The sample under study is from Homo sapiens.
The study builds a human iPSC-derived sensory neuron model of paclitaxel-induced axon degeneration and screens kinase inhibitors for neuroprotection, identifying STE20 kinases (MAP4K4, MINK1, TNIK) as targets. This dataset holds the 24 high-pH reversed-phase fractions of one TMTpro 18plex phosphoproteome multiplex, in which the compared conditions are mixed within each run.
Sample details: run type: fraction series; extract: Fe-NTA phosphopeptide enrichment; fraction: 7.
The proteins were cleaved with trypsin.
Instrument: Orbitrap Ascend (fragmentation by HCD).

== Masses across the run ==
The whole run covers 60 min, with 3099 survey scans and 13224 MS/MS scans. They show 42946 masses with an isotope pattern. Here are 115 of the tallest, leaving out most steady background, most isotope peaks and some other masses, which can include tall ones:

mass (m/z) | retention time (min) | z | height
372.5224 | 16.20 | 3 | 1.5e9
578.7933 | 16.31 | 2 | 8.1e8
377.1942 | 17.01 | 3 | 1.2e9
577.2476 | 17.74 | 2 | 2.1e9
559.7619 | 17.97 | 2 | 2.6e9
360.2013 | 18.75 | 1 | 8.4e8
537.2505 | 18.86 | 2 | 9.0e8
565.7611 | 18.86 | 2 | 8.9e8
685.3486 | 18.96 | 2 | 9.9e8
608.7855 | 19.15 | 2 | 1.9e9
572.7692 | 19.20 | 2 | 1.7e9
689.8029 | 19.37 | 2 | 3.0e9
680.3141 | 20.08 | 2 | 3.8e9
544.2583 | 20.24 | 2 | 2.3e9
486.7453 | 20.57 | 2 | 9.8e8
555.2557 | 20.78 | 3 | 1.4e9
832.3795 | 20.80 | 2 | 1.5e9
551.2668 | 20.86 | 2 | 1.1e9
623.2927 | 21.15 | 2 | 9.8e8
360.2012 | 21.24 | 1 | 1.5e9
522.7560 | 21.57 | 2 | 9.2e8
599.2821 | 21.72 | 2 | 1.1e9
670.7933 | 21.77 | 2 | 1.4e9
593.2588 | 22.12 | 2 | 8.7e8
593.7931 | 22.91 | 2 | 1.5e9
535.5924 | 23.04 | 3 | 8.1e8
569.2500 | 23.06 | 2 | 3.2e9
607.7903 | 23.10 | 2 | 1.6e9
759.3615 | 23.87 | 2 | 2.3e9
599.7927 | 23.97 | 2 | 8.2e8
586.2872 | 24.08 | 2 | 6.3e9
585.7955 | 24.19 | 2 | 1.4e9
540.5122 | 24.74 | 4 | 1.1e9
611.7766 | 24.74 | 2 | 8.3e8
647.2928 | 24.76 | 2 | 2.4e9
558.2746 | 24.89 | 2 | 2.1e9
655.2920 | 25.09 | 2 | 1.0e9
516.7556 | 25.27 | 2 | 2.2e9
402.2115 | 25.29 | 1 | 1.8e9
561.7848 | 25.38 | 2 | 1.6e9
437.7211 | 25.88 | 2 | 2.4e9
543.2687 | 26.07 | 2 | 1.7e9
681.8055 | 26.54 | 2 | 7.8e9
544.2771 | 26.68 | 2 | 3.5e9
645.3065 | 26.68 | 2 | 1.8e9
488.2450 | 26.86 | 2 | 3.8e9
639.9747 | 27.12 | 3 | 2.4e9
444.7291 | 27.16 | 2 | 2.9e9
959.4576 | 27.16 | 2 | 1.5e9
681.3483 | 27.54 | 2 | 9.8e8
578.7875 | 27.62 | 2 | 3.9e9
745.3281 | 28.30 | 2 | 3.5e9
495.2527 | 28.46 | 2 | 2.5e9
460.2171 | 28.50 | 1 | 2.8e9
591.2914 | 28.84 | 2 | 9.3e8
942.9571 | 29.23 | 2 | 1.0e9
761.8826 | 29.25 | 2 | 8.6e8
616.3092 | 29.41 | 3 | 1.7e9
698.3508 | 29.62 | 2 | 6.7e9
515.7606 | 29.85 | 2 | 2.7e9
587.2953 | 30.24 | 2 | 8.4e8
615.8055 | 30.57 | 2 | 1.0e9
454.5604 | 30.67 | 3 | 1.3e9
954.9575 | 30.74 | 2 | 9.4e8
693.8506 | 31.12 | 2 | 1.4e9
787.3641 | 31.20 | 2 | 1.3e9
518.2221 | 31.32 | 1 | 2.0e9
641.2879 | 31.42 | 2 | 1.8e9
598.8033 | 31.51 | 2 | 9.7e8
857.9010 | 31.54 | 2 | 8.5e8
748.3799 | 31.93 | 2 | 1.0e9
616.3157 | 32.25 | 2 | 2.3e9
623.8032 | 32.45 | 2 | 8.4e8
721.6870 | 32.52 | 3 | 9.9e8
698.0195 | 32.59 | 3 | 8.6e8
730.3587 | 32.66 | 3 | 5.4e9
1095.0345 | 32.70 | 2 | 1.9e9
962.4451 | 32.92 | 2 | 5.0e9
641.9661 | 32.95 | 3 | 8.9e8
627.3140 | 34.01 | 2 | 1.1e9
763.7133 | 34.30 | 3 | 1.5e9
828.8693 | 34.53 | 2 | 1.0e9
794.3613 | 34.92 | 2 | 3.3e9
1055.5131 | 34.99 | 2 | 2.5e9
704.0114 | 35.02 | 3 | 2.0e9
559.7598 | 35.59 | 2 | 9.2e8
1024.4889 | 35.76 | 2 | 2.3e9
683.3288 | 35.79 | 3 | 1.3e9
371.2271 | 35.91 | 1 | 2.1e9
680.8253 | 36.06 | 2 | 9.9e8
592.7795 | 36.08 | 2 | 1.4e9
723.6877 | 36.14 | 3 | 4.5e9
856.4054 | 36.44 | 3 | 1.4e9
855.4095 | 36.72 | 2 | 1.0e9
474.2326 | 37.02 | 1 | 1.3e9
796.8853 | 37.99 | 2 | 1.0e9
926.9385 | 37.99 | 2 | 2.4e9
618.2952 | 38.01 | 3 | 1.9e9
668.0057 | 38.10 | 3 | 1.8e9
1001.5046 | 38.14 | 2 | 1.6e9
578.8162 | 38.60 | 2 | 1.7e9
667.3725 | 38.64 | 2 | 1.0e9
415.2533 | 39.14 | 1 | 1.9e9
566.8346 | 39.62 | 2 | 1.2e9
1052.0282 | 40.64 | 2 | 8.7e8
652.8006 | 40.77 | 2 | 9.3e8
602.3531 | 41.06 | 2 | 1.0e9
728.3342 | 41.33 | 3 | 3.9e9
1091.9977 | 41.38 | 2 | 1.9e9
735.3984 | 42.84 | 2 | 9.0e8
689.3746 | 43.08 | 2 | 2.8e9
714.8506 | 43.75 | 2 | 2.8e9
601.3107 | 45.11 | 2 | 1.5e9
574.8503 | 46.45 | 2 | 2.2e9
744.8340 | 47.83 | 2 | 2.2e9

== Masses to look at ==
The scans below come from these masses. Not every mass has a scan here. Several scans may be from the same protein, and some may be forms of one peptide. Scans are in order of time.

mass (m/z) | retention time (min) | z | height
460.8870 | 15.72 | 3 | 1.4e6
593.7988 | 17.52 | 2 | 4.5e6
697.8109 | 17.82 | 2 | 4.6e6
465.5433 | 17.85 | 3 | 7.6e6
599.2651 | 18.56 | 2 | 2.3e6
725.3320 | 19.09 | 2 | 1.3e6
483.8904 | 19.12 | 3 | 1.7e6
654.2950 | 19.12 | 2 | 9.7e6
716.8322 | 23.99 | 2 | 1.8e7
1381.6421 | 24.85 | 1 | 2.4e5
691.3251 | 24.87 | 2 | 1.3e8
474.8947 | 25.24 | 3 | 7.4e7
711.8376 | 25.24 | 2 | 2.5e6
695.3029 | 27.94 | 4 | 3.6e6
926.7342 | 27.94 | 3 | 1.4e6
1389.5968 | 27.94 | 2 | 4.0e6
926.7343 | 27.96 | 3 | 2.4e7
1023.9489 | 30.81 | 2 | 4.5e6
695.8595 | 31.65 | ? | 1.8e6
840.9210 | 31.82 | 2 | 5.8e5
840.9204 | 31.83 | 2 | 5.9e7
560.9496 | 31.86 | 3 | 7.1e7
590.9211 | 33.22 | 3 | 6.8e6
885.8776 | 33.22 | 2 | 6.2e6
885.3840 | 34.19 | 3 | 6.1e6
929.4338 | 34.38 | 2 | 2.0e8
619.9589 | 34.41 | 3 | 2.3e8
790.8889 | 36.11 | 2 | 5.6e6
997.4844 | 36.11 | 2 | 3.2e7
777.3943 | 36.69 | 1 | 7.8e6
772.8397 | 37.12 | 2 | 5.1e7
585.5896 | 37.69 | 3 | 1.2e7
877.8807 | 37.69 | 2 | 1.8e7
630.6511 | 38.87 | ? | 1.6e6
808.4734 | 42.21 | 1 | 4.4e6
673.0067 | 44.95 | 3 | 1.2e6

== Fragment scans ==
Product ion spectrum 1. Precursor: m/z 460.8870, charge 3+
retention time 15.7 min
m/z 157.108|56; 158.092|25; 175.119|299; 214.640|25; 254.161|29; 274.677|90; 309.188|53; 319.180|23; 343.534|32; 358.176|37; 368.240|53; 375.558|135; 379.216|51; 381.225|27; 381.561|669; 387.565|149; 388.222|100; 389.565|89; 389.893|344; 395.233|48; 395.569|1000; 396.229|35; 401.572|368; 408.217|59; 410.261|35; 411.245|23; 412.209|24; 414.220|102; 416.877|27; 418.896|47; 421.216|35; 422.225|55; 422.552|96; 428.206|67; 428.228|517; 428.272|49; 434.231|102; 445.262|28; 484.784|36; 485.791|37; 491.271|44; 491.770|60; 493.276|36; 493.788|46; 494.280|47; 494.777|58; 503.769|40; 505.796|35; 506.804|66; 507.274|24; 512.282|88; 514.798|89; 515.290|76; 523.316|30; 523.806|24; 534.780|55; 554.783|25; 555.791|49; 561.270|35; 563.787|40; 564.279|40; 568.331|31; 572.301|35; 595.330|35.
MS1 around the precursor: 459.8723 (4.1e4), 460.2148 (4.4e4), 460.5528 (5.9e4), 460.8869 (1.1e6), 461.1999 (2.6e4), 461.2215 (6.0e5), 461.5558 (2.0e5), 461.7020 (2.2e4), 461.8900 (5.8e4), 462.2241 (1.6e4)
Annotation: no ion series assigned
Proposed peptides: unknown

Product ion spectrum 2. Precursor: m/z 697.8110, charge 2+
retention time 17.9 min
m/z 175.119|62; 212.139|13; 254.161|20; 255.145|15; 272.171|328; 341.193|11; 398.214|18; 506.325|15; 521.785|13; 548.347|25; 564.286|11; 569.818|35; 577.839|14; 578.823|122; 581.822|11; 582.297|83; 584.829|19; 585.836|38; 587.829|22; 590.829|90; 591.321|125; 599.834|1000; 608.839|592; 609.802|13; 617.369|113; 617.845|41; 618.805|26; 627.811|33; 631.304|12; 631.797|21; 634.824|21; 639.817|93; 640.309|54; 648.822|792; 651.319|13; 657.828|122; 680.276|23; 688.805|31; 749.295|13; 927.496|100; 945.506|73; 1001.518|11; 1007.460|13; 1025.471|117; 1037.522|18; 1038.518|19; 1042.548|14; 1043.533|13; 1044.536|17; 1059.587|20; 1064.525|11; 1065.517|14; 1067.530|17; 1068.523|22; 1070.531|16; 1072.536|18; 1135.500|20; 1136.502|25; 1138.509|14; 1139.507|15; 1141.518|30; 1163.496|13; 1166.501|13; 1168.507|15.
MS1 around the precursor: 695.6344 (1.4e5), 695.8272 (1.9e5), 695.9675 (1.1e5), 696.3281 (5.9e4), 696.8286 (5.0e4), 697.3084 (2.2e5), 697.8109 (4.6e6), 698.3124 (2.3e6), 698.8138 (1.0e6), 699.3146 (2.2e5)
Annotation: 175.119 = y1 | 272.171 = y2 | 680.276 = y6 | 548.347 = b2 | 254.161 = y2-H2O | 255.145 = y2-NH3 | 341.193 = y3-H3PO4 | 398.214 = y4-H3PO4 | 582.297 = y6-H3PO4 | 749.295 = y7-H3PO4 | 617.369 = b3-H3PO4 | 1025.471 = b7-H3PO4 | 648.822 = precursor-H3PO4^2+ | 688.805 = precursor-H2O^2+
Proposed peptides:
#1 (tmtpro)-SRS(ph)PSGS(ph)PR (very strong)
Source protein: Serine/arginine-rich splicing factor 7 (SRSF7, Q16629)

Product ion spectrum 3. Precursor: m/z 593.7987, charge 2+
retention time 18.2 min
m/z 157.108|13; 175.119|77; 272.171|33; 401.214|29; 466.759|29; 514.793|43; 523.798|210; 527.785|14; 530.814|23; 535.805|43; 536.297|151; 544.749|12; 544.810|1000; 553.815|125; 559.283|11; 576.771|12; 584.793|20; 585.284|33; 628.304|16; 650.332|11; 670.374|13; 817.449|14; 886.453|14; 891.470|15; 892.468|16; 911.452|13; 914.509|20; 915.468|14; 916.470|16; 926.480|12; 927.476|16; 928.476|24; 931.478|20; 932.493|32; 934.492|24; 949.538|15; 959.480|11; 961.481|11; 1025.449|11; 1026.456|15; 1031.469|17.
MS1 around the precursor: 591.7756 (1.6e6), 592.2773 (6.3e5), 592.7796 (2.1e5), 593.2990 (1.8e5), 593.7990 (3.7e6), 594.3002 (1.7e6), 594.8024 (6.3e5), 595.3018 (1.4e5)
Annotation: 175.119 = y1 | 272.171 = y2 | 401.214 = y3 | 559.283 = y5 | 157.108 = y1-H2O | 817.449 = b5-H3PO4 | 544.810 = precursor-H3PO4^2+ | 584.793 = precursor-H2O^2+ | 585.284 = precursor-NH3^2+
Proposed peptides:
#1 (tmtpro)-S(ph)RSAEPR (weak)

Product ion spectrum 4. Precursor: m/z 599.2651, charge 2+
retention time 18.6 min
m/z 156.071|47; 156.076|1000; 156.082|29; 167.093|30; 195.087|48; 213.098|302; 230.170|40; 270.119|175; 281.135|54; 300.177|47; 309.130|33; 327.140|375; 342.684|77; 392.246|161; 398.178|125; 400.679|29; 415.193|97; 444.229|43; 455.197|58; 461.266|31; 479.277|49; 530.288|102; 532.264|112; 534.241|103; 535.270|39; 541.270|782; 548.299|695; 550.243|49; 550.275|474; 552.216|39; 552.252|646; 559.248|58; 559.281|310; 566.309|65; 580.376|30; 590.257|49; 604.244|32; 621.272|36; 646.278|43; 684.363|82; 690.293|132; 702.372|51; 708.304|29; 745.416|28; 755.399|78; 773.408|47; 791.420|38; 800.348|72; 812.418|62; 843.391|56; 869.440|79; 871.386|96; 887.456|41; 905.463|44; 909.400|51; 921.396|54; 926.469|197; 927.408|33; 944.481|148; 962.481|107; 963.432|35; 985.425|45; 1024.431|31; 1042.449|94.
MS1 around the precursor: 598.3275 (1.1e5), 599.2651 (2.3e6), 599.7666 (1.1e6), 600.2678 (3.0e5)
Annotation: 156.076 = y1 | 213.098 = y2 | 270.119 = y3 | 327.140 = y4 | 398.178 = y5 | 455.197 = y6 | 552.252 = y7 | 392.246 = b1 | 479.277 = b2 | 646.278 = b3 | 800.348 = b5 | 871.386 = b6 | 985.425 = b8 | 1042.449 = b9 | 195.087 = y2-H2O | 309.130 = y4-H2O | 621.272 = y8-H3PO4 | 708.304 = y9-H3PO4 | 461.266 = b2-H2O | 548.299 = b3-H3PO4 | 702.372 = b5-H3PO4 | 773.408 = b6-H3PO4 | 887.456 = b8-H3PO4 | 944.481 = b9-H3PO4 | 1024.431 = b9-H2O | 843.391 = a6 | 550.275 = precursor-H3PO4^2+ | 590.257 = precursor-H2O^2+
Proposed peptides:
#1 (tmtpro)-SSS(ph)PGAGGGH (very strong)
Source protein: IQ motif and SEC7 domain-containing protein 2 (IQSEC2, Q5JU85)

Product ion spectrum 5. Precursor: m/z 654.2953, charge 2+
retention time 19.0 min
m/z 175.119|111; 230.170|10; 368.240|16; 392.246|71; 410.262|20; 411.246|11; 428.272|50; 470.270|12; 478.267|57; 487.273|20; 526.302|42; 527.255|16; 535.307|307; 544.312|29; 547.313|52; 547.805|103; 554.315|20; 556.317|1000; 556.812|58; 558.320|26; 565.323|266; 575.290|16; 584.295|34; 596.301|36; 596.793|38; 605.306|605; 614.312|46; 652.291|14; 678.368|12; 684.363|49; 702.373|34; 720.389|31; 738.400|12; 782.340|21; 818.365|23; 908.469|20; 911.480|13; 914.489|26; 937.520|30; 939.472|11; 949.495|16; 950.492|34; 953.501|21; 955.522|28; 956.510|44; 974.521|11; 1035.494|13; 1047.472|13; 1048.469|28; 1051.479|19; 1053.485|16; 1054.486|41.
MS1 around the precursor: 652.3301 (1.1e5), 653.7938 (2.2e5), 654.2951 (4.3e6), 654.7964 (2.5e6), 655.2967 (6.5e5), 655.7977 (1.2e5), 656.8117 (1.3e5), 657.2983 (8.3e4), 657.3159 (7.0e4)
Annotation: 175.119 = y1 | 428.272 = y3 | 652.291 = y5 | 392.246 = b1 | 410.262 = y3-H2O | 411.246 = y3-NH3 | 554.315 = y5-H3PO4 | 818.365 = y7-H3PO4 | 558.320 = b3-H3PO4 | 782.340 = b5-H3PO4 | 1035.494 = b7-H3PO4 | 605.306 = precursor-H3PO4^2+
Proposed peptides:
#1 (tmtpro)-SPS(ph)GS(ph)PRR (weak)
#2 (tmtpro)-S(ph)PSGS(ph)PRR (very weak)
Source protein: Serine/arginine-rich splicing factor 7 (SRSF7, Q16629), if the peptide is right

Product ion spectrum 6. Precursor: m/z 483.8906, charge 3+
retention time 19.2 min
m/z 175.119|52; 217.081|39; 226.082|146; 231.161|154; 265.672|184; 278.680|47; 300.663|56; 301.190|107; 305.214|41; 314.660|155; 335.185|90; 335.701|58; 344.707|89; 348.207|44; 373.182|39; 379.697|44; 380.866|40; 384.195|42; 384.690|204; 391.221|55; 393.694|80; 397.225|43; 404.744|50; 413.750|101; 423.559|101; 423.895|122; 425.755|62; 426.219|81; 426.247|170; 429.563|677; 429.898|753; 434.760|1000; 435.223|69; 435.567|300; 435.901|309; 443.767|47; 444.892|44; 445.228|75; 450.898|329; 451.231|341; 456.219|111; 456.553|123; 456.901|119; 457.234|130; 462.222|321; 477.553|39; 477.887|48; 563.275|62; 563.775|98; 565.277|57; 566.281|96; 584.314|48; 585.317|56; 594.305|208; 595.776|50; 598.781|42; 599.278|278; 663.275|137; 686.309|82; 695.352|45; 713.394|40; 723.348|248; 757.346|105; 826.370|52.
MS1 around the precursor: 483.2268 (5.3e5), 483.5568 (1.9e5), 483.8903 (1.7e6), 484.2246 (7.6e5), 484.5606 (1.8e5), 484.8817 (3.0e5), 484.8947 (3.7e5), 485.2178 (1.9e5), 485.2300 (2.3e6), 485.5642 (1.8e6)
Annotation: 663.275 = y5 | 231.161 = b1^2+ | 314.660 = b2^2+ | 393.694 = b4^2+ | 217.081 = y2-CH4SO | 373.182 = y3-CH4SO | 599.278 = y5-CH4SO | 686.309 = y6-CH4SO | 757.346 = y7-CH4SO | 265.672 = b2-H3PO4^2+ | 301.190 = b3-H3PO4^2+ | 344.707 = b4-H3PO4^2+ | 384.690 = b4-H2O^2+ | 450.898 = precursor-H3PO4^3+ | 462.222 = precursor-CH4SO^3+ | 477.553 = precursor-H2O^3+ | 477.887 = precursor-NH3^3+ | 305.214 = tag ion | 451.231 = precursor-H3PO4^3+ iso1
Proposed peptides:
#1 (tmtpro)-RS(ph)ASPERM(ox)D via the M+1 peak (strong)
Source protein: Serine/arginine-rich splicing factor 7 (SRSF7, Q16629)

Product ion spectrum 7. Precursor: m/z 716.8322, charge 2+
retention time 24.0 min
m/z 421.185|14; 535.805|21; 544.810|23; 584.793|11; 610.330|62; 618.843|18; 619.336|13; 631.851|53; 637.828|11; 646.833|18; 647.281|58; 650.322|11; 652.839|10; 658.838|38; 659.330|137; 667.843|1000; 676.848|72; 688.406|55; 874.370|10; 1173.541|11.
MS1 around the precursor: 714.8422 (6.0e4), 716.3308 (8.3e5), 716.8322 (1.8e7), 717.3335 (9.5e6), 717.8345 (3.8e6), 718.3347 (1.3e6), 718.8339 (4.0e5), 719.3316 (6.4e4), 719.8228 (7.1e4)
Annotation: 421.185 = y3 | 647.281 = y5 | 584.793 = b7^2+ | 650.322 = b8^2+ | 874.370 = y8-H3PO4 | 688.406 = b4-H3PO4 | 535.805 = b7-H3PO4^2+ | 667.843 = precursor-H3PO4^2+
Proposed peptides:
#1 (tmtpro)-RSAS(ph)PERMD (moderate)
#2 (tmtpro)-RS(ph)ASPERMD (very weak)
Source protein: Serine/arginine-rich splicing factor 7 (SRSF7, Q16629)

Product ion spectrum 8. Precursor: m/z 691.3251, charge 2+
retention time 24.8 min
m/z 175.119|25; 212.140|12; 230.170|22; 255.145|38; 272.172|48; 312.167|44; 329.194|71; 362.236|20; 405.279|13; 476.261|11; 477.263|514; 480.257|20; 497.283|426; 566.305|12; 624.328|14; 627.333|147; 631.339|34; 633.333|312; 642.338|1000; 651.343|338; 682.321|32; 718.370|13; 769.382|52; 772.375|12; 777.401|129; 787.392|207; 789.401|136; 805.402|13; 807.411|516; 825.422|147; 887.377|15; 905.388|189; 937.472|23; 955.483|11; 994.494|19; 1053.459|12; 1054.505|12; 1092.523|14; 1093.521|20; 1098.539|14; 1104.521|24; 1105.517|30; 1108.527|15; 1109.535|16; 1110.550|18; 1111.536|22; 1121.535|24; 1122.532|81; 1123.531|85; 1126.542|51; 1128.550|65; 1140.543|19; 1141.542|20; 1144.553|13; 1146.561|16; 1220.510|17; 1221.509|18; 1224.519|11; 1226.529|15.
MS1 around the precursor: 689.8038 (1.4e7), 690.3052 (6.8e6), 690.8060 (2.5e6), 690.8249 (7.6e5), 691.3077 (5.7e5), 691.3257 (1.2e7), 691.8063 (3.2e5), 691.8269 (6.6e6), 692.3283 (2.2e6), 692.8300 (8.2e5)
Annotation: 175.119 = y1 | 272.172 = y2 | 329.194 = y3 | 497.283 = y5 | 905.388 = y9 | 362.236 = b1 | 477.263 = b2 | 631.339 = b4 | 718.370 = b5 | 1053.459 = b8 | 255.145 = y2-NH3 | 312.167 = y3-NH3 | 480.257 = y5-NH3 | 566.305 = y6-H3PO4 | 807.411 = y9-H3PO4 | 887.377 = y9-H2O | 787.392 = b6-H3PO4 | 955.483 = b8-H3PO4 | 642.338 = precursor-H3PO4^2+ | 682.321 = precursor-H2O^2+
Proposed peptides:
#1 (tmtpro)-GDPGSS(ph)PAGPR (very strong)
Source protein: Calcium-binding and coiled-coil domain-containing protein 1 (CALCOCO1, Q9P1Z2)

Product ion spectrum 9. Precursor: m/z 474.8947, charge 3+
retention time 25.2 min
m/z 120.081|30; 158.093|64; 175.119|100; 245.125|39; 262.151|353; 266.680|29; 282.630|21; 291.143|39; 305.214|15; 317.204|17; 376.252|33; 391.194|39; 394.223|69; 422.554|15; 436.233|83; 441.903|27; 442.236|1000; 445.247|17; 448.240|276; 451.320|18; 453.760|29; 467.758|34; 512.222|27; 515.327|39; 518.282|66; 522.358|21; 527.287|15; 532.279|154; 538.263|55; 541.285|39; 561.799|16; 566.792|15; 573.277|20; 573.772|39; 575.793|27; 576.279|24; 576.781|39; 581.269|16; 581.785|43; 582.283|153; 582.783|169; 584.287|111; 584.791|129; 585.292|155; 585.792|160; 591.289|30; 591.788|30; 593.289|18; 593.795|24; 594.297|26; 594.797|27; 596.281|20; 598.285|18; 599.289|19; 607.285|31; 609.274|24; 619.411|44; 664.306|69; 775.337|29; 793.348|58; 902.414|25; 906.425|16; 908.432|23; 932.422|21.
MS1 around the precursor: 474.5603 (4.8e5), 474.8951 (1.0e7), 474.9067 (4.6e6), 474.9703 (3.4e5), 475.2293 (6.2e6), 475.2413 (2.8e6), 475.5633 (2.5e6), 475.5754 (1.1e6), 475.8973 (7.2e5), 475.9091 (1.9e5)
Annotation: 175.119 = y1 | 262.151 = y2 | 391.194 = y3 | 538.263 = y4 | 376.252 = b1 | 266.680 = b2^2+ | 581.269 = b7^2+ | 158.093 = y1-NH3 | 245.125 = y2-NH3 | 607.285 = y5-H3PO4 | 664.306 = y6-H3PO4 | 793.348 = y7-H3PO4 | 515.327 = b2-NH3 | 394.223 = b5-H3PO4^2+ | 467.758 = b6-H3PO4^2+ | 532.279 = b7-H3PO4^2+ | 575.793 = b8-H3PO4^2+ | 442.236 = precursor-H3PO4^3+ | 120.081 = imm. F | 305.214 = tag ion
Proposed peptides:
#1 (tmtpro)-AREGS(ph)FESR (very strong)
Source protein: Isoform 2 of 1-phosphatidylinositol 4,5-bisphosphate phosphodiesterase gamma-1 (PLCG1, P19174-2) (or a close relative)

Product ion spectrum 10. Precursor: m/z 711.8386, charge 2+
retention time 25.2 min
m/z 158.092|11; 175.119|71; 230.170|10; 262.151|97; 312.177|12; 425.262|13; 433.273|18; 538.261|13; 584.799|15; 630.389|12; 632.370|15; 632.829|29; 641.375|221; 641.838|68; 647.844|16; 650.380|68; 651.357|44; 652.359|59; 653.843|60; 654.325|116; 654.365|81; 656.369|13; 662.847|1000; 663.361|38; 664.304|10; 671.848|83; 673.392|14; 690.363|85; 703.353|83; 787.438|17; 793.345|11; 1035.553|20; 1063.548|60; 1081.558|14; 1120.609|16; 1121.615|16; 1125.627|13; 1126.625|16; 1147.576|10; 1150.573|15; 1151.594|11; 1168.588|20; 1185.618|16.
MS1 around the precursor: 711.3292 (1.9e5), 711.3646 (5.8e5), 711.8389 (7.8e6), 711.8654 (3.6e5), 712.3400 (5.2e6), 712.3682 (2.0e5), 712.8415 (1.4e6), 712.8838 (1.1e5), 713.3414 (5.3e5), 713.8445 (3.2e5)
The same neutral mass as scan 9, at another charge and at about the same time. Shared peaks include scan 9's y1, y2 and y4.
Annotation: 175.119 = y1 | 262.151 = y2 | 538.261 = y4 | 158.092 = y1-NH3 | 664.304 = y6-H3PO4 | 793.345 = y7-H3PO4 | 787.438 = b5-H3PO4 | 1063.548 = b7-H3PO4 | 1150.573 = b8-H3PO4 | 662.847 = precursor-H3PO4^2+
Proposed peptides:
#1 (tmtpro)-AREGS(ph)FESR (very strong)
Source protein: Isoform 2 of 1-phosphatidylinositol 4,5-bisphosphate phosphodiesterase gamma-1 (PLCG1, P19174-2) (or a close relative)

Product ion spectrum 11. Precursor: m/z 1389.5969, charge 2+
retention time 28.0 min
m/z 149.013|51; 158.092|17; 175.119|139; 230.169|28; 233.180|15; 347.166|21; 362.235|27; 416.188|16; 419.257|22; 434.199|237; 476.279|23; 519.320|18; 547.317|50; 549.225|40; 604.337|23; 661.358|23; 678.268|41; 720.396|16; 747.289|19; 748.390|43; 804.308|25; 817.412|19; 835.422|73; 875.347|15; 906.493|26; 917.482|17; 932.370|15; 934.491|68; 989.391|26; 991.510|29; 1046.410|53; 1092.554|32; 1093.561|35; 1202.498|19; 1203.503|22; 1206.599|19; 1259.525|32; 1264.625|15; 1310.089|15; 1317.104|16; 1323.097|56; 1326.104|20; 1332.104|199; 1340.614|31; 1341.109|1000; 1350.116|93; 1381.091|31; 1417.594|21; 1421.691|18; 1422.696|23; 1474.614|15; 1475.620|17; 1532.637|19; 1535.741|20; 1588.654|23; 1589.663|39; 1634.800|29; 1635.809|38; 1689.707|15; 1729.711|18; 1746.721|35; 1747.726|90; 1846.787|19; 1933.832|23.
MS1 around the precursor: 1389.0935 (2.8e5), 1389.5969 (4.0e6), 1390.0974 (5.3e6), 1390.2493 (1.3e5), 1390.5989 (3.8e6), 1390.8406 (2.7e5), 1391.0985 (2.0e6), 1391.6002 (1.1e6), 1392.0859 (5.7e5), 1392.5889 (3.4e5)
Annotation: 175.119 = y1 | 347.166 = y3 | 434.199 = y4 | 549.225 = y5 | 678.268 = y6 | 362.235 = b1 | 419.257 = b2 | 476.279 = b3 | 547.317 = b4 | 604.337 = b5 | 661.358 = b6 | 748.390 = b7 | 835.422 = b8 | 934.491 = b9 | 991.510 = b10 | 1092.554 = b11 | 1206.599 = b13 | 1421.691 = b16 | 1535.741 = b18 | 1634.800 = b19 | 158.092 = y1-NH3 | 416.188 = y4-H2O | 747.289 = y7-H3PO4 | 804.308 = y8-H3PO4 | 875.347 = y9-H3PO4 | 932.370 = y10-H3PO4 | 989.391 = y11-H3PO4 | 1046.410 = y12-H3PO4 | 1202.498 = y14-H3PO4 | 1259.525 = y15-H3PO4 | 1417.594 = y17-H3PO4 | 1474.614 = y18-H3PO4 | 1588.654 = y20-H3PO4 | 1689.707 = y21-H3PO4 | 1746.721 = y22-H3PO4 | 817.412 = b8-H2O | 519.320 = a4 | 720.396 = a7 | 906.493 = a9 | 1340.614 = precursor-H3PO4^2+ | 1381.091 = precursor-NH3^2+ | 1093.561 = b11 iso1 | 1203.503 = y14-H3PO4 iso1 | 1422.696 = b16 iso1 | 1475.620 = y18-H3PO4 iso1 | 1589.663 = y20-H3PO4 iso1 | 1635.809 = b19 iso1
Proposed peptides:
#1 (tmtpro)-GGGAGGSSVGTGGGGTGGVGGGAGS(ph)EDSGDR (very strong)
Source protein: E3 ubiquitin-protein ligase RING1 (RING1, Q06587)

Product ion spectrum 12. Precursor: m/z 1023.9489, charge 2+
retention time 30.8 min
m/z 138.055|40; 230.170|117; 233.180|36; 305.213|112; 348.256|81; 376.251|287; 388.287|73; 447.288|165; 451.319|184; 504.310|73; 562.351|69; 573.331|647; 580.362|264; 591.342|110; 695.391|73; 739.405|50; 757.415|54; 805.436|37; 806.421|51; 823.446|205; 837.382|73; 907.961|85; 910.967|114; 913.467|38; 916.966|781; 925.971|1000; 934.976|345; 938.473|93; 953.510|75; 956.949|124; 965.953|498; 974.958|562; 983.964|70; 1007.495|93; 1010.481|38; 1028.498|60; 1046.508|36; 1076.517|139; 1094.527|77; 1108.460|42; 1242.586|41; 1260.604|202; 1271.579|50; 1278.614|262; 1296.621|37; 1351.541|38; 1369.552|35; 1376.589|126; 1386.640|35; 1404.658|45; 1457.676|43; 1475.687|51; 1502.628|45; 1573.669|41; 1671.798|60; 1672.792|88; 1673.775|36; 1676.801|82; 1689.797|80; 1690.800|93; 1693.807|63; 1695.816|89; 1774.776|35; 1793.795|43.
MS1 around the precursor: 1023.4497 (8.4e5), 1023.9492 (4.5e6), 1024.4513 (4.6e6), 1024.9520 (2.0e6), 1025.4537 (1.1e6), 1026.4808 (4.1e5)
Annotation: 451.319 = y1 | 580.362 = y2 | 695.391 = y3 | 823.446 = y4 | 938.473 = y5 | 1376.589 = y9 | 376.251 = b1 | 447.288 = b2 | 504.310 = b3 | 562.351 = y2-H2O | 805.436 = y4-H2O | 806.421 = y4-NH3 | 1007.495 = y6-H3PO4 | 1094.527 = y7-H3PO4 | 1278.614 = y9-H3PO4 | 1502.628 = y11-H3PO4 | 1573.669 = y12-H3PO4 | 573.331 = b4-H3PO4 | 757.415 = b6-H3PO4 | 837.382 = b6-H2O | 1369.552 = b11-H3PO4 | 348.256 = a1 | 974.958 = precursor-H3PO4^2+ | 305.213 = tag ion
Proposed peptides:
#1 (tmtpro)-AAGS(ph)PSSS(ph)DQDEK(tmtpro) (strong)
#2 (tmtpro)-AAGS(ph)PSS(ph)SDQDEK(tmtpro) (very weak)
Source protein: Protein PRRC2C (PRRC2C, Q9Y520)

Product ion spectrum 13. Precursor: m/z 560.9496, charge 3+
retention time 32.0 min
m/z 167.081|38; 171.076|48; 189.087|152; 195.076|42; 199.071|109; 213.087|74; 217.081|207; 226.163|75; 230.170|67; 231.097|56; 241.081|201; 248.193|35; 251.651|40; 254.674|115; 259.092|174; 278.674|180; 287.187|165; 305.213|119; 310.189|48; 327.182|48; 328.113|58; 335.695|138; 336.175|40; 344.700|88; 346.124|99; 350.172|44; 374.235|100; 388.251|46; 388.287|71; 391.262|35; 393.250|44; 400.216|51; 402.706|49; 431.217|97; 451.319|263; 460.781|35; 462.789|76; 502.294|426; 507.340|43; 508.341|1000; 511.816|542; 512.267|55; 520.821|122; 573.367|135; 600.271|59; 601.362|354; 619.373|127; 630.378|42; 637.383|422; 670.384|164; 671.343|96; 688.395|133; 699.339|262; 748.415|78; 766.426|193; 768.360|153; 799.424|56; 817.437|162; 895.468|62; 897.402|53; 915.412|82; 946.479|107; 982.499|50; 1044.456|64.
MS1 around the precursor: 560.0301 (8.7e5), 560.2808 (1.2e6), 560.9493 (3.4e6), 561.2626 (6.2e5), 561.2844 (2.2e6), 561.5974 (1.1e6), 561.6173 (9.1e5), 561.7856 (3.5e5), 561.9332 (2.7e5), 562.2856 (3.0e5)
Annotation: 451.319 = y1 | 226.163 = y1^2+ | 508.341 = y2 | 254.674 = y2^2+ | 637.383 = y3 | 766.426 = y4 | 895.468 = y5 | 982.499 = y6 | 600.271 = b2 | 699.339 = b3 | 915.412 = b5 | 1044.456 = b6 | 619.373 = y3-H2O | 310.189 = y3-H2O^2+ | 748.415 = y4-H2O | 502.294 = b2-H3PO4 | 601.362 = b3-H3PO4 | 688.395 = b4-H3PO4 | 768.360 = b4-H2O | 817.437 = b5-H3PO4 | 897.402 = b5-H2O | 946.479 = b6-H3PO4 | 671.343 = a3 | 189.087 = internal SE-CO | 199.071 = internal SE-H2O | 217.081 = internal SE | 231.097 = internal EE-CO | 241.081 = internal EE-H2O | 259.092 = internal EE | 328.113 = internal SEE-H2O | 346.124 = internal SEE | 305.213 = tag ion
Proposed peptides:
#1 (tmtpro)-S(ph)QVSEEEGK(tmtpro) (very strong)
Source protein: Protein 4.1 (EPB41, P11171)

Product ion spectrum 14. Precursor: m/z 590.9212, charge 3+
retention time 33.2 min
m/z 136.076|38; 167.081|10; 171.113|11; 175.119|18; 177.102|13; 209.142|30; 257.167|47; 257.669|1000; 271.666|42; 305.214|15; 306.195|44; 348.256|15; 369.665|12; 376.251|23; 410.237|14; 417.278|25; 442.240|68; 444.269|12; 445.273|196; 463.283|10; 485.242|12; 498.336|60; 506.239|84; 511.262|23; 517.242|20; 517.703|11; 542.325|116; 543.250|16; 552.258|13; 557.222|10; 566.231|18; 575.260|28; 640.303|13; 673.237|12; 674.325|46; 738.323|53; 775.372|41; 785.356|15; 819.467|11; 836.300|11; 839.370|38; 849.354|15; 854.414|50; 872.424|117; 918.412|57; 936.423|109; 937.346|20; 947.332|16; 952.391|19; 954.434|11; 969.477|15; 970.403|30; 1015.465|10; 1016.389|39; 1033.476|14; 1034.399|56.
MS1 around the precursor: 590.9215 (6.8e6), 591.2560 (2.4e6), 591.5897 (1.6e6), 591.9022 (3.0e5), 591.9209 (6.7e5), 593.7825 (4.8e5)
Annotation: 175.119 = y1 | 506.239 = y4 | 673.237 = y5 | 836.300 = y6 | 937.346 = y7 | 1034.399 = y8 | 517.703 = y8^2+ | 566.231 = y9^2+ | 376.251 = b1 | 543.250 = b2 | 640.303 = b3 | 442.240 = y4-CH4SO | 575.260 = y5-H3PO4 | 738.323 = y6-H3PO4 | 369.665 = y6-H3PO4^2+ | 839.370 = y7-H3PO4 | 936.423 = y8-H3PO4 | 970.403 = y8-CH4SO | 1016.389 = y8-H2O | 1033.476 = y9-H3PO4 | 517.242 = y9-H3PO4^2+ | 557.222 = y9-H2O^2+ | 445.273 = b2-H3PO4 | 542.325 = b3-H3PO4 | 348.256 = a1 | 136.076 = imm. Y | 305.214 = tag ion
Proposed peptides:
#1 (tmtpro)-AS(ph)PPPTYS(ph)PSM(ox)R (very strong)
Source protein: Protein tweety homolog 2 (TTYH2, Q9BSA4)

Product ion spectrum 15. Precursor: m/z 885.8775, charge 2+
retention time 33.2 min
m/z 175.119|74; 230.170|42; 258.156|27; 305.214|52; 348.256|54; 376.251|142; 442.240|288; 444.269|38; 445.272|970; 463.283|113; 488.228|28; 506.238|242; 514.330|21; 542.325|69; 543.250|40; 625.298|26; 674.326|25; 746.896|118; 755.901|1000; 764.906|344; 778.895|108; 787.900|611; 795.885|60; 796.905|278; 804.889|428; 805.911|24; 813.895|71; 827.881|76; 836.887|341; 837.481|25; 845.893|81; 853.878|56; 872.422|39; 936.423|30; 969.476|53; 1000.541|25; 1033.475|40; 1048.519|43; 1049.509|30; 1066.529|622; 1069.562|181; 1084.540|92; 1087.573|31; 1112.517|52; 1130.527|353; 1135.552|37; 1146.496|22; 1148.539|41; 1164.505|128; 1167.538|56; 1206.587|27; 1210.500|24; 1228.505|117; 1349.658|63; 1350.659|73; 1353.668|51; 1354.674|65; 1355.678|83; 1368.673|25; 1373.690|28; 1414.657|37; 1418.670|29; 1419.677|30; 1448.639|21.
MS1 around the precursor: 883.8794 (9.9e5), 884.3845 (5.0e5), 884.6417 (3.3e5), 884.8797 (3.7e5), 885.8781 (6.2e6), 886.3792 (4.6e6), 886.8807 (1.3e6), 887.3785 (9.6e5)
The same neutral mass as scan 14, in a different charge state and at about the same time. Shared peaks include that scan's b1, b2, y1 and y4.
Annotation: 175.119 = y1 | 506.238 = y4 | 1228.505 = y10 | 376.251 = b1 | 543.250 = b2 | 258.156 = y2-CH4SO | 442.240 = y4-CH4SO | 488.228 = y4-H2O | 936.423 = y8-H3PO4 | 1033.475 = y9-H3PO4 | 1130.527 = y10-H3PO4 | 1164.505 = y10-CH4SO | 1210.500 = y10-H2O | 445.272 = b2-H3PO4 | 542.325 = b3-H3PO4 | 837.481 = b6-H3PO4 | 1000.541 = b7-H3PO4 | 1167.538 = b8-H3PO4 | 348.256 = a1 | 836.887 = precursor-H3PO4^2+ | 853.878 = precursor-CH4SO^2+ | 305.214 = tag ion
Proposed peptides:
#1 (tmtpro)-AS(ph)PPPTYS(ph)PSM(ox)R (very strong)
Source protein: Protein tweety homolog 2 (TTYH2, Q9BSA4)

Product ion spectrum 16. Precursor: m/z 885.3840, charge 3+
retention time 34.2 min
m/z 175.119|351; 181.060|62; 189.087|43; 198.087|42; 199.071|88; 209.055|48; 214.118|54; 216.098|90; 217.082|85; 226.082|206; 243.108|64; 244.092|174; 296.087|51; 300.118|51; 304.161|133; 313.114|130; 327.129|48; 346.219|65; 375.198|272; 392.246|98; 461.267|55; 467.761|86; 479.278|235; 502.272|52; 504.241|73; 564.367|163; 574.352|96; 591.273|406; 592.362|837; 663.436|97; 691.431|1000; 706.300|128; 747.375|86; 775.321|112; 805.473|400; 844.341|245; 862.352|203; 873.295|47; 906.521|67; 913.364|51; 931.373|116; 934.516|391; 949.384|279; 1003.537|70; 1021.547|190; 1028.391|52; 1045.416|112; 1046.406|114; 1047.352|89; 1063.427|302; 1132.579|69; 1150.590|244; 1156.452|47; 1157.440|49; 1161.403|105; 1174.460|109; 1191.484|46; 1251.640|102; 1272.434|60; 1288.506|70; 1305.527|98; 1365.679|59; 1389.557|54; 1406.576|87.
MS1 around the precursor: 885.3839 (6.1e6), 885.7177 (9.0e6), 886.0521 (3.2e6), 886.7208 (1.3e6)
Annotation: 175.119 = y1 | 304.161 = y2 | 375.198 = y3 | 504.241 = y4 | 591.273 = y5 | 706.300 = y6 | 873.295 = y7 | 1047.352 = y9 | 1161.403 = y10 | 392.246 = b1 | 479.278 = b2 | 592.362 = b3 | 691.431 = b4 | 805.473 = b5 | 934.516 = b6 | 1021.547 = b7 | 1150.590 = b8 | 1251.640 = b9 | 1365.679 = b10 | 775.321 = y7-H3PO4 | 862.352 = y8-H3PO4 | 949.384 = y9-H3PO4 | 1063.427 = y10-H3PO4 | 1191.484 = y11-H3PO4 | 1272.434 = y11-NH3 | 1305.527 = y12-H3PO4 | 1406.576 = y13-H3PO4 | 461.267 = b2-H2O | 574.352 = b3-H2O | 1003.537 = b7-H2O | 1132.579 = b8-H2O | 564.367 = a3 | 663.436 = a4 | 906.521 = a6 | 189.087 = internal ES-CO | 198.087 = internal TN-H2O | 199.071 = internal ES-H2O | 214.118 = internal VN | 216.098 = internal TN | 217.082 = internal ES | 226.082 = internal NE-H2O | 243.108 = internal NQ | 244.092 = internal NE
Proposed peptides:
#1 (tmtpro)-SSLVNESETNQNSSS(ph)DSEAER (very strong)
Source protein: Transcription factor 7-like 2 (TCF7L2, Q9NQB0)

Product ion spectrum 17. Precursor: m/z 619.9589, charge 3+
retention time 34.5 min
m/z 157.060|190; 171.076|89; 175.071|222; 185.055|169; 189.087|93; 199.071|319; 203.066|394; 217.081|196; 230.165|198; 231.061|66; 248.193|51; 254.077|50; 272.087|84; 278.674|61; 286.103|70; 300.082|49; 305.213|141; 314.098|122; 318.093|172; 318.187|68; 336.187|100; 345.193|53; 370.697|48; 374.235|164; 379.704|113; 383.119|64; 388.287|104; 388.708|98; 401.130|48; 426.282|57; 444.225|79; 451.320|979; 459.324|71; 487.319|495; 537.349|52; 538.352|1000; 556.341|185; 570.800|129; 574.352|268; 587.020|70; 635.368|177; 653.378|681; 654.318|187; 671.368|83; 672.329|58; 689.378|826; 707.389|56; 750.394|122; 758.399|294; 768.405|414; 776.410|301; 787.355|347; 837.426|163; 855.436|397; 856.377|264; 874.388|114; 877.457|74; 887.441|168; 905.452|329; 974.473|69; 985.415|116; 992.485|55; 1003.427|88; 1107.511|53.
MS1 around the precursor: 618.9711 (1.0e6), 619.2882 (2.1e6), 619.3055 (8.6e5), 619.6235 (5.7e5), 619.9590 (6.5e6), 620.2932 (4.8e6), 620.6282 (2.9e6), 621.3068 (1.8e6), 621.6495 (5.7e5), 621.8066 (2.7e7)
Annotation: 451.320 = y1 | 538.352 = y2 | 653.378 = y3 | 768.405 = y4 | 855.436 = y5 | 672.329 = b3 | 787.355 = b4 | 874.388 = b5 | 1003.427 = b6 | 635.368 = y3-H2O | 318.187 = y3-H2O^2+ | 750.394 = y4-H2O | 837.426 = y5-H2O | 487.319 = b2-H3PO4 | 574.352 = b3-H3PO4 | 654.318 = b3-H2O | 689.378 = b4-H3PO4 | 776.410 = b5-H3PO4 | 856.377 = b5-H2O | 905.452 = b6-H3PO4 | 985.415 = b6-H2O | 992.485 = b7-H3PO4 | 1107.511 = b8-H3PO4 | 175.071 = internal SD-CO | 185.055 = internal SD-H2O | 189.087 = internal SE-CO | 199.071 = internal SE-H2O | 203.066 = internal SD | 217.081 = internal SE | 231.061 = internal DD | 300.082 = internal SDD-H2O | 318.093 = internal SDD | 305.213 = tag ion
Proposed peptides:
#1 (tmtpro)-S(ph)LSDSESDDSK(tmtpro) (very strong)
Source protein: Chromobox protein homolog 3 (CBX3, Q13185)

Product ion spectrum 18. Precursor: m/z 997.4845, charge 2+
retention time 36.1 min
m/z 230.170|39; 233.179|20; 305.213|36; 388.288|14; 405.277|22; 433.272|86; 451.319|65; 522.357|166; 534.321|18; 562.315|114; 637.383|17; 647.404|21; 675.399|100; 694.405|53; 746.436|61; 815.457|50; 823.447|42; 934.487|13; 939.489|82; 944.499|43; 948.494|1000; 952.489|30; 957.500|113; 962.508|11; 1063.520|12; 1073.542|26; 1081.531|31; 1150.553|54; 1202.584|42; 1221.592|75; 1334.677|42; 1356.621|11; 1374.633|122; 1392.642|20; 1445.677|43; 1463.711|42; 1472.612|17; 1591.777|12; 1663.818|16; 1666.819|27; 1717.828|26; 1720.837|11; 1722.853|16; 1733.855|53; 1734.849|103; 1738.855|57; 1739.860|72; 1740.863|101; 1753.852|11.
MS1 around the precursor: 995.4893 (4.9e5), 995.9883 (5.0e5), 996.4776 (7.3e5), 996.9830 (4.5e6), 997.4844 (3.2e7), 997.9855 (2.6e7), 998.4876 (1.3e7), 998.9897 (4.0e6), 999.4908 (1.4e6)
Annotation: 451.319 = y1 | 522.357 = y2 | 637.383 = y3 | 694.405 = y4 | 823.447 = y5 | 952.489 = y6 | 1081.531 = y7 | 433.272 = b1 | 562.315 = b2 | 675.399 = b3 | 746.436 = b4 | 1472.612 = b10 | 934.487 = y6-H2O | 1063.520 = y7-H2O | 1150.553 = y8-H3PO4 | 1221.592 = y9-H3PO4 | 1334.677 = y10-H3PO4 | 1463.711 = y11-H3PO4 | 815.457 = b5-H3PO4 | 944.499 = b6-H3PO4 | 1073.542 = b7-H3PO4 | 1202.584 = b8-H3PO4 | 1374.633 = b10-H3PO4 | 1445.677 = b11-H3PO4 | 405.277 = a1 | 534.321 = a2 | 647.404 = a3 | 948.494 = precursor-H3PO4^2+ | 305.213 = tag ion
Proposed peptides:
#1 (tmtpro)-QELAS(ph)EEEGDAK(tmtpro) (very strong)
Source protein: Coiled-coil domain-containing protein 191 (CCDC191, Q8NCU4)

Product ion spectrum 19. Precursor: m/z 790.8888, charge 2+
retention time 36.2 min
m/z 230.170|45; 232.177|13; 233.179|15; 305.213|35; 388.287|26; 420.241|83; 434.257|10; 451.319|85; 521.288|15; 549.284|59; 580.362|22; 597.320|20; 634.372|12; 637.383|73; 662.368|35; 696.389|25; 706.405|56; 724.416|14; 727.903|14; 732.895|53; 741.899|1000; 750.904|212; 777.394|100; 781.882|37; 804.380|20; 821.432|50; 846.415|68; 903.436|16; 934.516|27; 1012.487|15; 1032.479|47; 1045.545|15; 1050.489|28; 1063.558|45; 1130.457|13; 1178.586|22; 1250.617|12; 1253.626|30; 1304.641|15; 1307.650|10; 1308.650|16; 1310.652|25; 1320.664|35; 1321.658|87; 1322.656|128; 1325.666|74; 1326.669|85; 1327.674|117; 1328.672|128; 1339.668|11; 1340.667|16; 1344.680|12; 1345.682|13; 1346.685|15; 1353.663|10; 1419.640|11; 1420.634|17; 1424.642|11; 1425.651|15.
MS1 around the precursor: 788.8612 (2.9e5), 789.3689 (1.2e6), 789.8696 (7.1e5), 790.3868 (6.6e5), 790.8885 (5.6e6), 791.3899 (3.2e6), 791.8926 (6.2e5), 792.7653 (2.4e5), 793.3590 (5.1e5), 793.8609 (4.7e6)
Annotation: 451.319 = y1 | 580.362 = y2 | 637.383 = y3 | 804.380 = y4 | 420.241 = b1 | 549.284 = b2 | 662.368 = b3 | 777.394 = b4 | 1130.457 = b7 | 706.405 = y4-H3PO4 | 821.432 = y5-H3PO4 | 934.516 = y6-H3PO4 | 1063.558 = y7-H3PO4 | 846.415 = b5-H3PO4 | 903.436 = b6-H3PO4 | 521.288 = a2 | 634.372 = a3 | 741.899 = precursor-H3PO4^2+ | 781.882 = precursor-H2O^2+ | 305.213 = tag ion
Proposed peptides:
#1 (tmtpro)-DELDS(ph)GEK(tmtpro) (very strong)
Source protein: Dystonin (DST, Q03001)

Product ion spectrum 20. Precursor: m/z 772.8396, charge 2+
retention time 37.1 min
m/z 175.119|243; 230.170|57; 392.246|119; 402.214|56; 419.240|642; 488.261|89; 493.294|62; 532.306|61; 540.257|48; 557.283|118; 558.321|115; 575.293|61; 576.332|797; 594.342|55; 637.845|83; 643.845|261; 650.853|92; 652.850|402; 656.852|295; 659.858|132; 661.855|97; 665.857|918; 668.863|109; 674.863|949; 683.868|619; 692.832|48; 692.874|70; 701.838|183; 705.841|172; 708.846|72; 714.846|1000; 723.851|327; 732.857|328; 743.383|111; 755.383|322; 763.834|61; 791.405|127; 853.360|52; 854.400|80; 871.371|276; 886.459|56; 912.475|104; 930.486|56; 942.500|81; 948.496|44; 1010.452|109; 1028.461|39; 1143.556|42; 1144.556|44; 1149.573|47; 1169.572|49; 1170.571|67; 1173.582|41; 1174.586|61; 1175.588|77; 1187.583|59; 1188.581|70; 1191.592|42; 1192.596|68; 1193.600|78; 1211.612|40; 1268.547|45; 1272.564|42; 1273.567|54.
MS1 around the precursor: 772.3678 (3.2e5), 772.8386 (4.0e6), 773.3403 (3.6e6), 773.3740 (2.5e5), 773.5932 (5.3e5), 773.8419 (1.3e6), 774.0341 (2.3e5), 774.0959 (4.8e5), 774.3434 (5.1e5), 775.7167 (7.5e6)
Annotation: 175.119 = y1 | 419.240 = y3 | 871.371 = y7 | 392.246 = b1 | 493.294 = b2 | 402.214 = y3-NH3 | 488.261 = y4-H3PO4 | 575.293 = y5-H3PO4 | 853.360 = y7-H2O | 576.332 = b3-H3PO4 | 854.400 = b5-H2O | 1028.461 = b7-H3PO4 | 723.851 = precursor-H3PO4^2+ | 763.834 = precursor-H2O^2+
Proposed peptides:
#1 (tmtpro)-STT(ph)PTSS(ph)PFR (strong)
#2 (tmtpro)-STTPT(ph)SS(ph)PFR (very weak)
Source protein: Protein PRRC2C (PRRC2C, Q9Y520)

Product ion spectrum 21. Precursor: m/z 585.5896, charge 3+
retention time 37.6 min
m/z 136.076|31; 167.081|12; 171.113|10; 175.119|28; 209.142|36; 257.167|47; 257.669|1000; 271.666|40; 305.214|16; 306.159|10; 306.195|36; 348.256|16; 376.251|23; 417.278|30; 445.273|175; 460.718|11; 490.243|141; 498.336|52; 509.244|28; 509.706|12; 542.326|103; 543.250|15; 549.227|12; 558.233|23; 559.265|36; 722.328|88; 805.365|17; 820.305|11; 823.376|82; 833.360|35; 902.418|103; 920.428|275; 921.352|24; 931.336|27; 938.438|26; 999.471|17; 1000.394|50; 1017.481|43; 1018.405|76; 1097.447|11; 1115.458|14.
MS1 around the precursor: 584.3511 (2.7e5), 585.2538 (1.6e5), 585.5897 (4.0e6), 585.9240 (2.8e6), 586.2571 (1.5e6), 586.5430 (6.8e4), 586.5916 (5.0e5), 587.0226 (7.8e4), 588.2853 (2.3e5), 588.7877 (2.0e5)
Compared with scan 15, this peptide measures about 15.99 Da lighter. Recurring here: that scan's b1, b2 and y1. Shifted by that mass: that scan's y4 to 490.243.
Annotation: 175.119 = y1 | 306.159 = y2 | 490.243 = y4 | 820.305 = y6 | 921.352 = y7 | 1018.405 = y8 | 509.706 = y8^2+ | 1115.458 = y9 | 558.233 = y9^2+ | 376.251 = b1 | 543.250 = b2 | 559.265 = y5-H3PO4 | 722.328 = y6-H3PO4 | 823.376 = y7-H3PO4 | 920.428 = y8-H3PO4 | 1000.394 = y8-H2O | 460.718 = y8-H3PO4^2+ | 1017.481 = y9-H3PO4 | 1097.447 = y9-H2O | 509.244 = y9-H3PO4^2+ | 549.227 = y9-H2O^2+ | 445.273 = b2-H3PO4 | 542.326 = b3-H3PO4 | 348.256 = a1 | 136.076 = imm. Y | 305.214 = tag ion
Proposed peptides:
#1 (tmtpro)-AS(ph)PPPTYS(ph)PSMR (very strong)
Source protein: Protein tweety homolog 2 (TTYH2, Q9BSA4)

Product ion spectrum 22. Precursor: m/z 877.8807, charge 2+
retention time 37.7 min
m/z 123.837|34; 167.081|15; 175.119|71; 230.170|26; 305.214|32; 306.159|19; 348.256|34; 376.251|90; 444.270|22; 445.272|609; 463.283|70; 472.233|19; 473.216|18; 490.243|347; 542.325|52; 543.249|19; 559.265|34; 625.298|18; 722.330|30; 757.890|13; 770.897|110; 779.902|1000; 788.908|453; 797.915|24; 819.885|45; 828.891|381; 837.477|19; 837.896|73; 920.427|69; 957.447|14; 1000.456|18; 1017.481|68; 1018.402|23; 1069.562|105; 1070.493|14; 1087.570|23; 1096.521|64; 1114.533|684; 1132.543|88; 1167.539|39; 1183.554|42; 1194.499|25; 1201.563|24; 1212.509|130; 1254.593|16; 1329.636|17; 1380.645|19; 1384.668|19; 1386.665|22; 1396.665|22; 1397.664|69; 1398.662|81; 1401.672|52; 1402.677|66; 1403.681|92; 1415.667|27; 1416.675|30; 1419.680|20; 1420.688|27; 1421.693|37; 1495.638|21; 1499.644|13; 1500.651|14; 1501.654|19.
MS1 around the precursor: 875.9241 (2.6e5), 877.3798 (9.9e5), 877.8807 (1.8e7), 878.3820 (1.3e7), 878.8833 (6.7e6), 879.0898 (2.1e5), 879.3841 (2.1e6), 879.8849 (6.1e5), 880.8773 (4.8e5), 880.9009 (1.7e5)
Same neutral mass as scan 21, in a different charge state and at about the same time. The peaks in common include that scan's b1, b2, y1, y2, y4 and y8.
Annotation: 175.119 = y1 | 306.159 = y2 | 490.243 = y4 | 1018.402 = y8 | 1212.509 = y10 | 376.251 = b1 | 543.249 = b2 | 472.233 = y4-H2O | 473.216 = y4-NH3 | 559.265 = y5-H3PO4 | 722.330 = y6-H3PO4 | 920.427 = y8-H3PO4 | 1017.481 = y9-H3PO4 | 1114.533 = y10-H3PO4 | 1194.499 = y10-H2O | 445.272 = b2-H3PO4 | 542.325 = b3-H3PO4 | 837.477 = b6-H3PO4 | 1167.539 = b8-H3PO4 | 348.256 = a1 | 828.891 = precursor-H3PO4^2+ | 305.214 = tag ion
Proposed peptides:
#1 (tmtpro)-AS(ph)PPPTYS(ph)PSMR (very strong)
Source protein: Protein tweety homolog 2 (TTYH2, Q9BSA4)

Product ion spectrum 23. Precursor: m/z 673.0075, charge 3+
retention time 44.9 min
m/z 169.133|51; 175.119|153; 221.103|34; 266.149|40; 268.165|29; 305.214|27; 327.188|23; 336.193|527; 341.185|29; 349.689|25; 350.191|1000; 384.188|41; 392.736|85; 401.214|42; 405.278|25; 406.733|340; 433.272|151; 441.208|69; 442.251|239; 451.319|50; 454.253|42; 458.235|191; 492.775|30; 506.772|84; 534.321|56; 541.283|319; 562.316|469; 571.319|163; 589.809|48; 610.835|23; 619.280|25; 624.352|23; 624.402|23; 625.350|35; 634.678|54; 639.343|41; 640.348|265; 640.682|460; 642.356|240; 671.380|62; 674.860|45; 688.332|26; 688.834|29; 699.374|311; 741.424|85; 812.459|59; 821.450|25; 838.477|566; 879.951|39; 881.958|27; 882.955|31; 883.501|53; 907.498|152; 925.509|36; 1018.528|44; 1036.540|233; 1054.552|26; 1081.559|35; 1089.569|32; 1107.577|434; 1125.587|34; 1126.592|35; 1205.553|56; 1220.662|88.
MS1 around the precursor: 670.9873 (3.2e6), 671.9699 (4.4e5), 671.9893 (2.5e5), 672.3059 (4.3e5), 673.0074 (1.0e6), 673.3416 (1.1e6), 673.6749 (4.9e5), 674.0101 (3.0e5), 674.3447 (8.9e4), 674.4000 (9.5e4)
Annotation: 175.119 = y1 | 401.214 = y3 | 458.235 = y4 | 571.319 = y5 | 642.356 = y6 | 741.424 = y7 | 838.477 = y8 | 1205.553 = y11 | 433.272 = b1 | 562.316 = b2 | 699.374 = b3 | 350.191 = b3^2+ | 812.459 = b4 | 406.733 = b4^2+ | 883.501 = b5 | 442.251 = b5^2+ | 506.772 = b6^2+ | 688.332 = b9^2+ | 384.188 = y3-NH3 | 441.208 = y4-NH3 | 624.352 = y6-H2O | 821.450 = y8-NH3 | 907.498 = y9-H3PO4 | 454.253 = y9-H3PO4^2+ | 1036.540 = y10-H3PO4 | 1107.577 = y11-H3PO4 | 1220.662 = y12-H3PO4 | 610.835 = y12-H3PO4^2+ | 341.185 = b3-H2O^2+ | 1081.559 = b7-H3PO4 | 541.283 = b7-H3PO4^2+ | 589.809 = b8-H3PO4^2+ | 639.343 = b9-H3PO4^2+ | 674.860 = b10-H3PO4^2+ | 405.278 = a1 | 534.321 = a2 | 671.380 = a3 | 640.348 = precursor-H3PO4^3+ | 268.165 = internal PVA | 305.214 = tag ion | 640.682 = precursor-H3PO4^3+ iso1 | 688.834 = b9^2+ iso1
Proposed peptides:
#1 (tmtpro)-QEHLAES(ph)PVALGPER (very strong)
Source protein: DENN domain-containing protein 5B (DENND5B, Q6ZUT9)

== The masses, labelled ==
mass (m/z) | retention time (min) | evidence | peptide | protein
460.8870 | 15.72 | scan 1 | no label | -
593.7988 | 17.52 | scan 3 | (tmtpro)-S(ph)RSAEPR (uncertain) | -
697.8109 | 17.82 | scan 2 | (tmtpro)-SRS(ph)PSGS(ph)PR | SRSF7
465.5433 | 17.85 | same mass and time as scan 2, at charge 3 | (tmtpro)-SRS(ph)PSGS(ph)PR | SRSF7
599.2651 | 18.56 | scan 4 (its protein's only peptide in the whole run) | (tmtpro)-SSS(ph)PGAGGGH | IQSEC2 (rests on one peptide)
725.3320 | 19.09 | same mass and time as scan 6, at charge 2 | (tmtpro)-RS(ph)ASPERM(ox)D via the M+1 peak | SRSF7
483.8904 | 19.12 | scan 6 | (tmtpro)-RS(ph)ASPERM(ox)D via the M+1 peak | SRSF7
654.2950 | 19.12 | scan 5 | (tmtpro)-SPS(ph)GS(ph)PRR (only a guess) | SRSF7, if the peptide is right
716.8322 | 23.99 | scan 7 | (tmtpro)-RSAS(ph)PERMD (site uncertain) | SRSF7
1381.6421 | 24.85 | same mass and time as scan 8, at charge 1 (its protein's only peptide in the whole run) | (tmtpro)-GDPGSS(ph)PAGPR | CALCOCO1 (rests on one peptide)
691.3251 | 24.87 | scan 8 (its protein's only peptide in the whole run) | (tmtpro)-GDPGSS(ph)PAGPR | CALCOCO1 (rests on one peptide)
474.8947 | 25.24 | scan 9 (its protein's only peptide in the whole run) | (tmtpro)-AREGS(ph)FESR | PLCG1 (or a close relative) (rests on one peptide)
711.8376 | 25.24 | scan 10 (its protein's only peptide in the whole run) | (tmtpro)-AREGS(ph)FESR | PLCG1 (or a close relative) (rests on one peptide)
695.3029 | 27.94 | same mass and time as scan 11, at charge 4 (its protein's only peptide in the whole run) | (tmtpro)-GGGAGGSSVGTGGGGTGGVGGGAGS(ph)EDSGDR | RING1 (rests on one peptide)
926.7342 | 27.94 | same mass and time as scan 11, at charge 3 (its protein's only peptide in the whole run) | (tmtpro)-GGGAGGSSVGTGGGGTGGVGGGAGS(ph)EDSGDR | RING1 (rests on one peptide)
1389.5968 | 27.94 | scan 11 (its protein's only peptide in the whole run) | (tmtpro)-GGGAGGSSVGTGGGGTGGVGGGAGS(ph)EDSGDR | RING1 (rests on one peptide)
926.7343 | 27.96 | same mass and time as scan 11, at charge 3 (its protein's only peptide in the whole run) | (tmtpro)-GGGAGGSSVGTGGGGTGGVGGGAGS(ph)EDSGDR | RING1 (rests on one peptide)
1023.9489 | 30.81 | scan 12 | (tmtpro)-AAGS(ph)PSSS(ph)DQDEK(tmtpro) (site uncertain) | PRRC2C
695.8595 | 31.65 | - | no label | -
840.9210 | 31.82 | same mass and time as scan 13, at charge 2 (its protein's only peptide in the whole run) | (tmtpro)-S(ph)QVSEEEGK(tmtpro) | EPB41 (rests on one peptide)
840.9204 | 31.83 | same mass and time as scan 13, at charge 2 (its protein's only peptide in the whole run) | (tmtpro)-S(ph)QVSEEEGK(tmtpro) | EPB41 (rests on one peptide)
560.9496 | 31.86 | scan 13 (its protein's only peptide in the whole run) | (tmtpro)-S(ph)QVSEEEGK(tmtpro) | EPB41 (rests on one peptide)
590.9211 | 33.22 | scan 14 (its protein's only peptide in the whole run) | (tmtpro)-AS(ph)PPPTYS(ph)PSM(ox)R | TTYH2 (rests on one peptide)
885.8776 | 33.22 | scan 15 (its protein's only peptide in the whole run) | (tmtpro)-AS(ph)PPPTYS(ph)PSM(ox)R | TTYH2 (rests on one peptide)
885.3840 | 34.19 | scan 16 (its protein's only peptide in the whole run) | (tmtpro)-SSLVNESETNQNSSS(ph)DSEAER | TCF7L2 (rests on one peptide)
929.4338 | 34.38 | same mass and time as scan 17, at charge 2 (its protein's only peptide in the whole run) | (tmtpro)-S(ph)LSDSESDDSK(tmtpro) | CBX3 (rests on one peptide)
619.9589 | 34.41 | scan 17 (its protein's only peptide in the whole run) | (tmtpro)-S(ph)LSDSESDDSK(tmtpro) | CBX3 (rests on one peptide)
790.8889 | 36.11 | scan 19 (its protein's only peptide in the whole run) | (tmtpro)-DELDS(ph)GEK(tmtpro) | DST (rests on one peptide)
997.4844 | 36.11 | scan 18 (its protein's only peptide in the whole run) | (tmtpro)-QELAS(ph)EEEGDAK(tmtpro) | CCDC191 (rests on one peptide)
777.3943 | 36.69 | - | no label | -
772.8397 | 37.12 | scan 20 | (tmtpro)-STT(ph)PTSS(ph)PFR (site uncertain) | PRRC2C
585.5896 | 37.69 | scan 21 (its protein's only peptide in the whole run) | (tmtpro)-AS(ph)PPPTYS(ph)PSMR | TTYH2 (rests on one peptide)
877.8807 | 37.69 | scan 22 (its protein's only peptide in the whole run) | (tmtpro)-AS(ph)PPPTYS(ph)PSMR | TTYH2 (rests on one peptide)
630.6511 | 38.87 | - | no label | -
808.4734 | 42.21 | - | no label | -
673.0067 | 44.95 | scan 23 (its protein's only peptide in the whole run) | (tmtpro)-QEHLAES(ph)PVALGPER | DENND5B (rests on one peptide)

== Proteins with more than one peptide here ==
- Scans 2, 6 and 7: 2 peptides of Serine/arginine-rich splicing factor 7 (SRSF7, Q16629). These scans cover residues 221-238 of its 238 residues. Scan 5 may belong here too.
- Scans 12 and 20: 2 peptides of Protein PRRC2C (PRRC2C, Q9Y520). These scans cover residues 184-196 and 2680-2689 of its 2896 residues.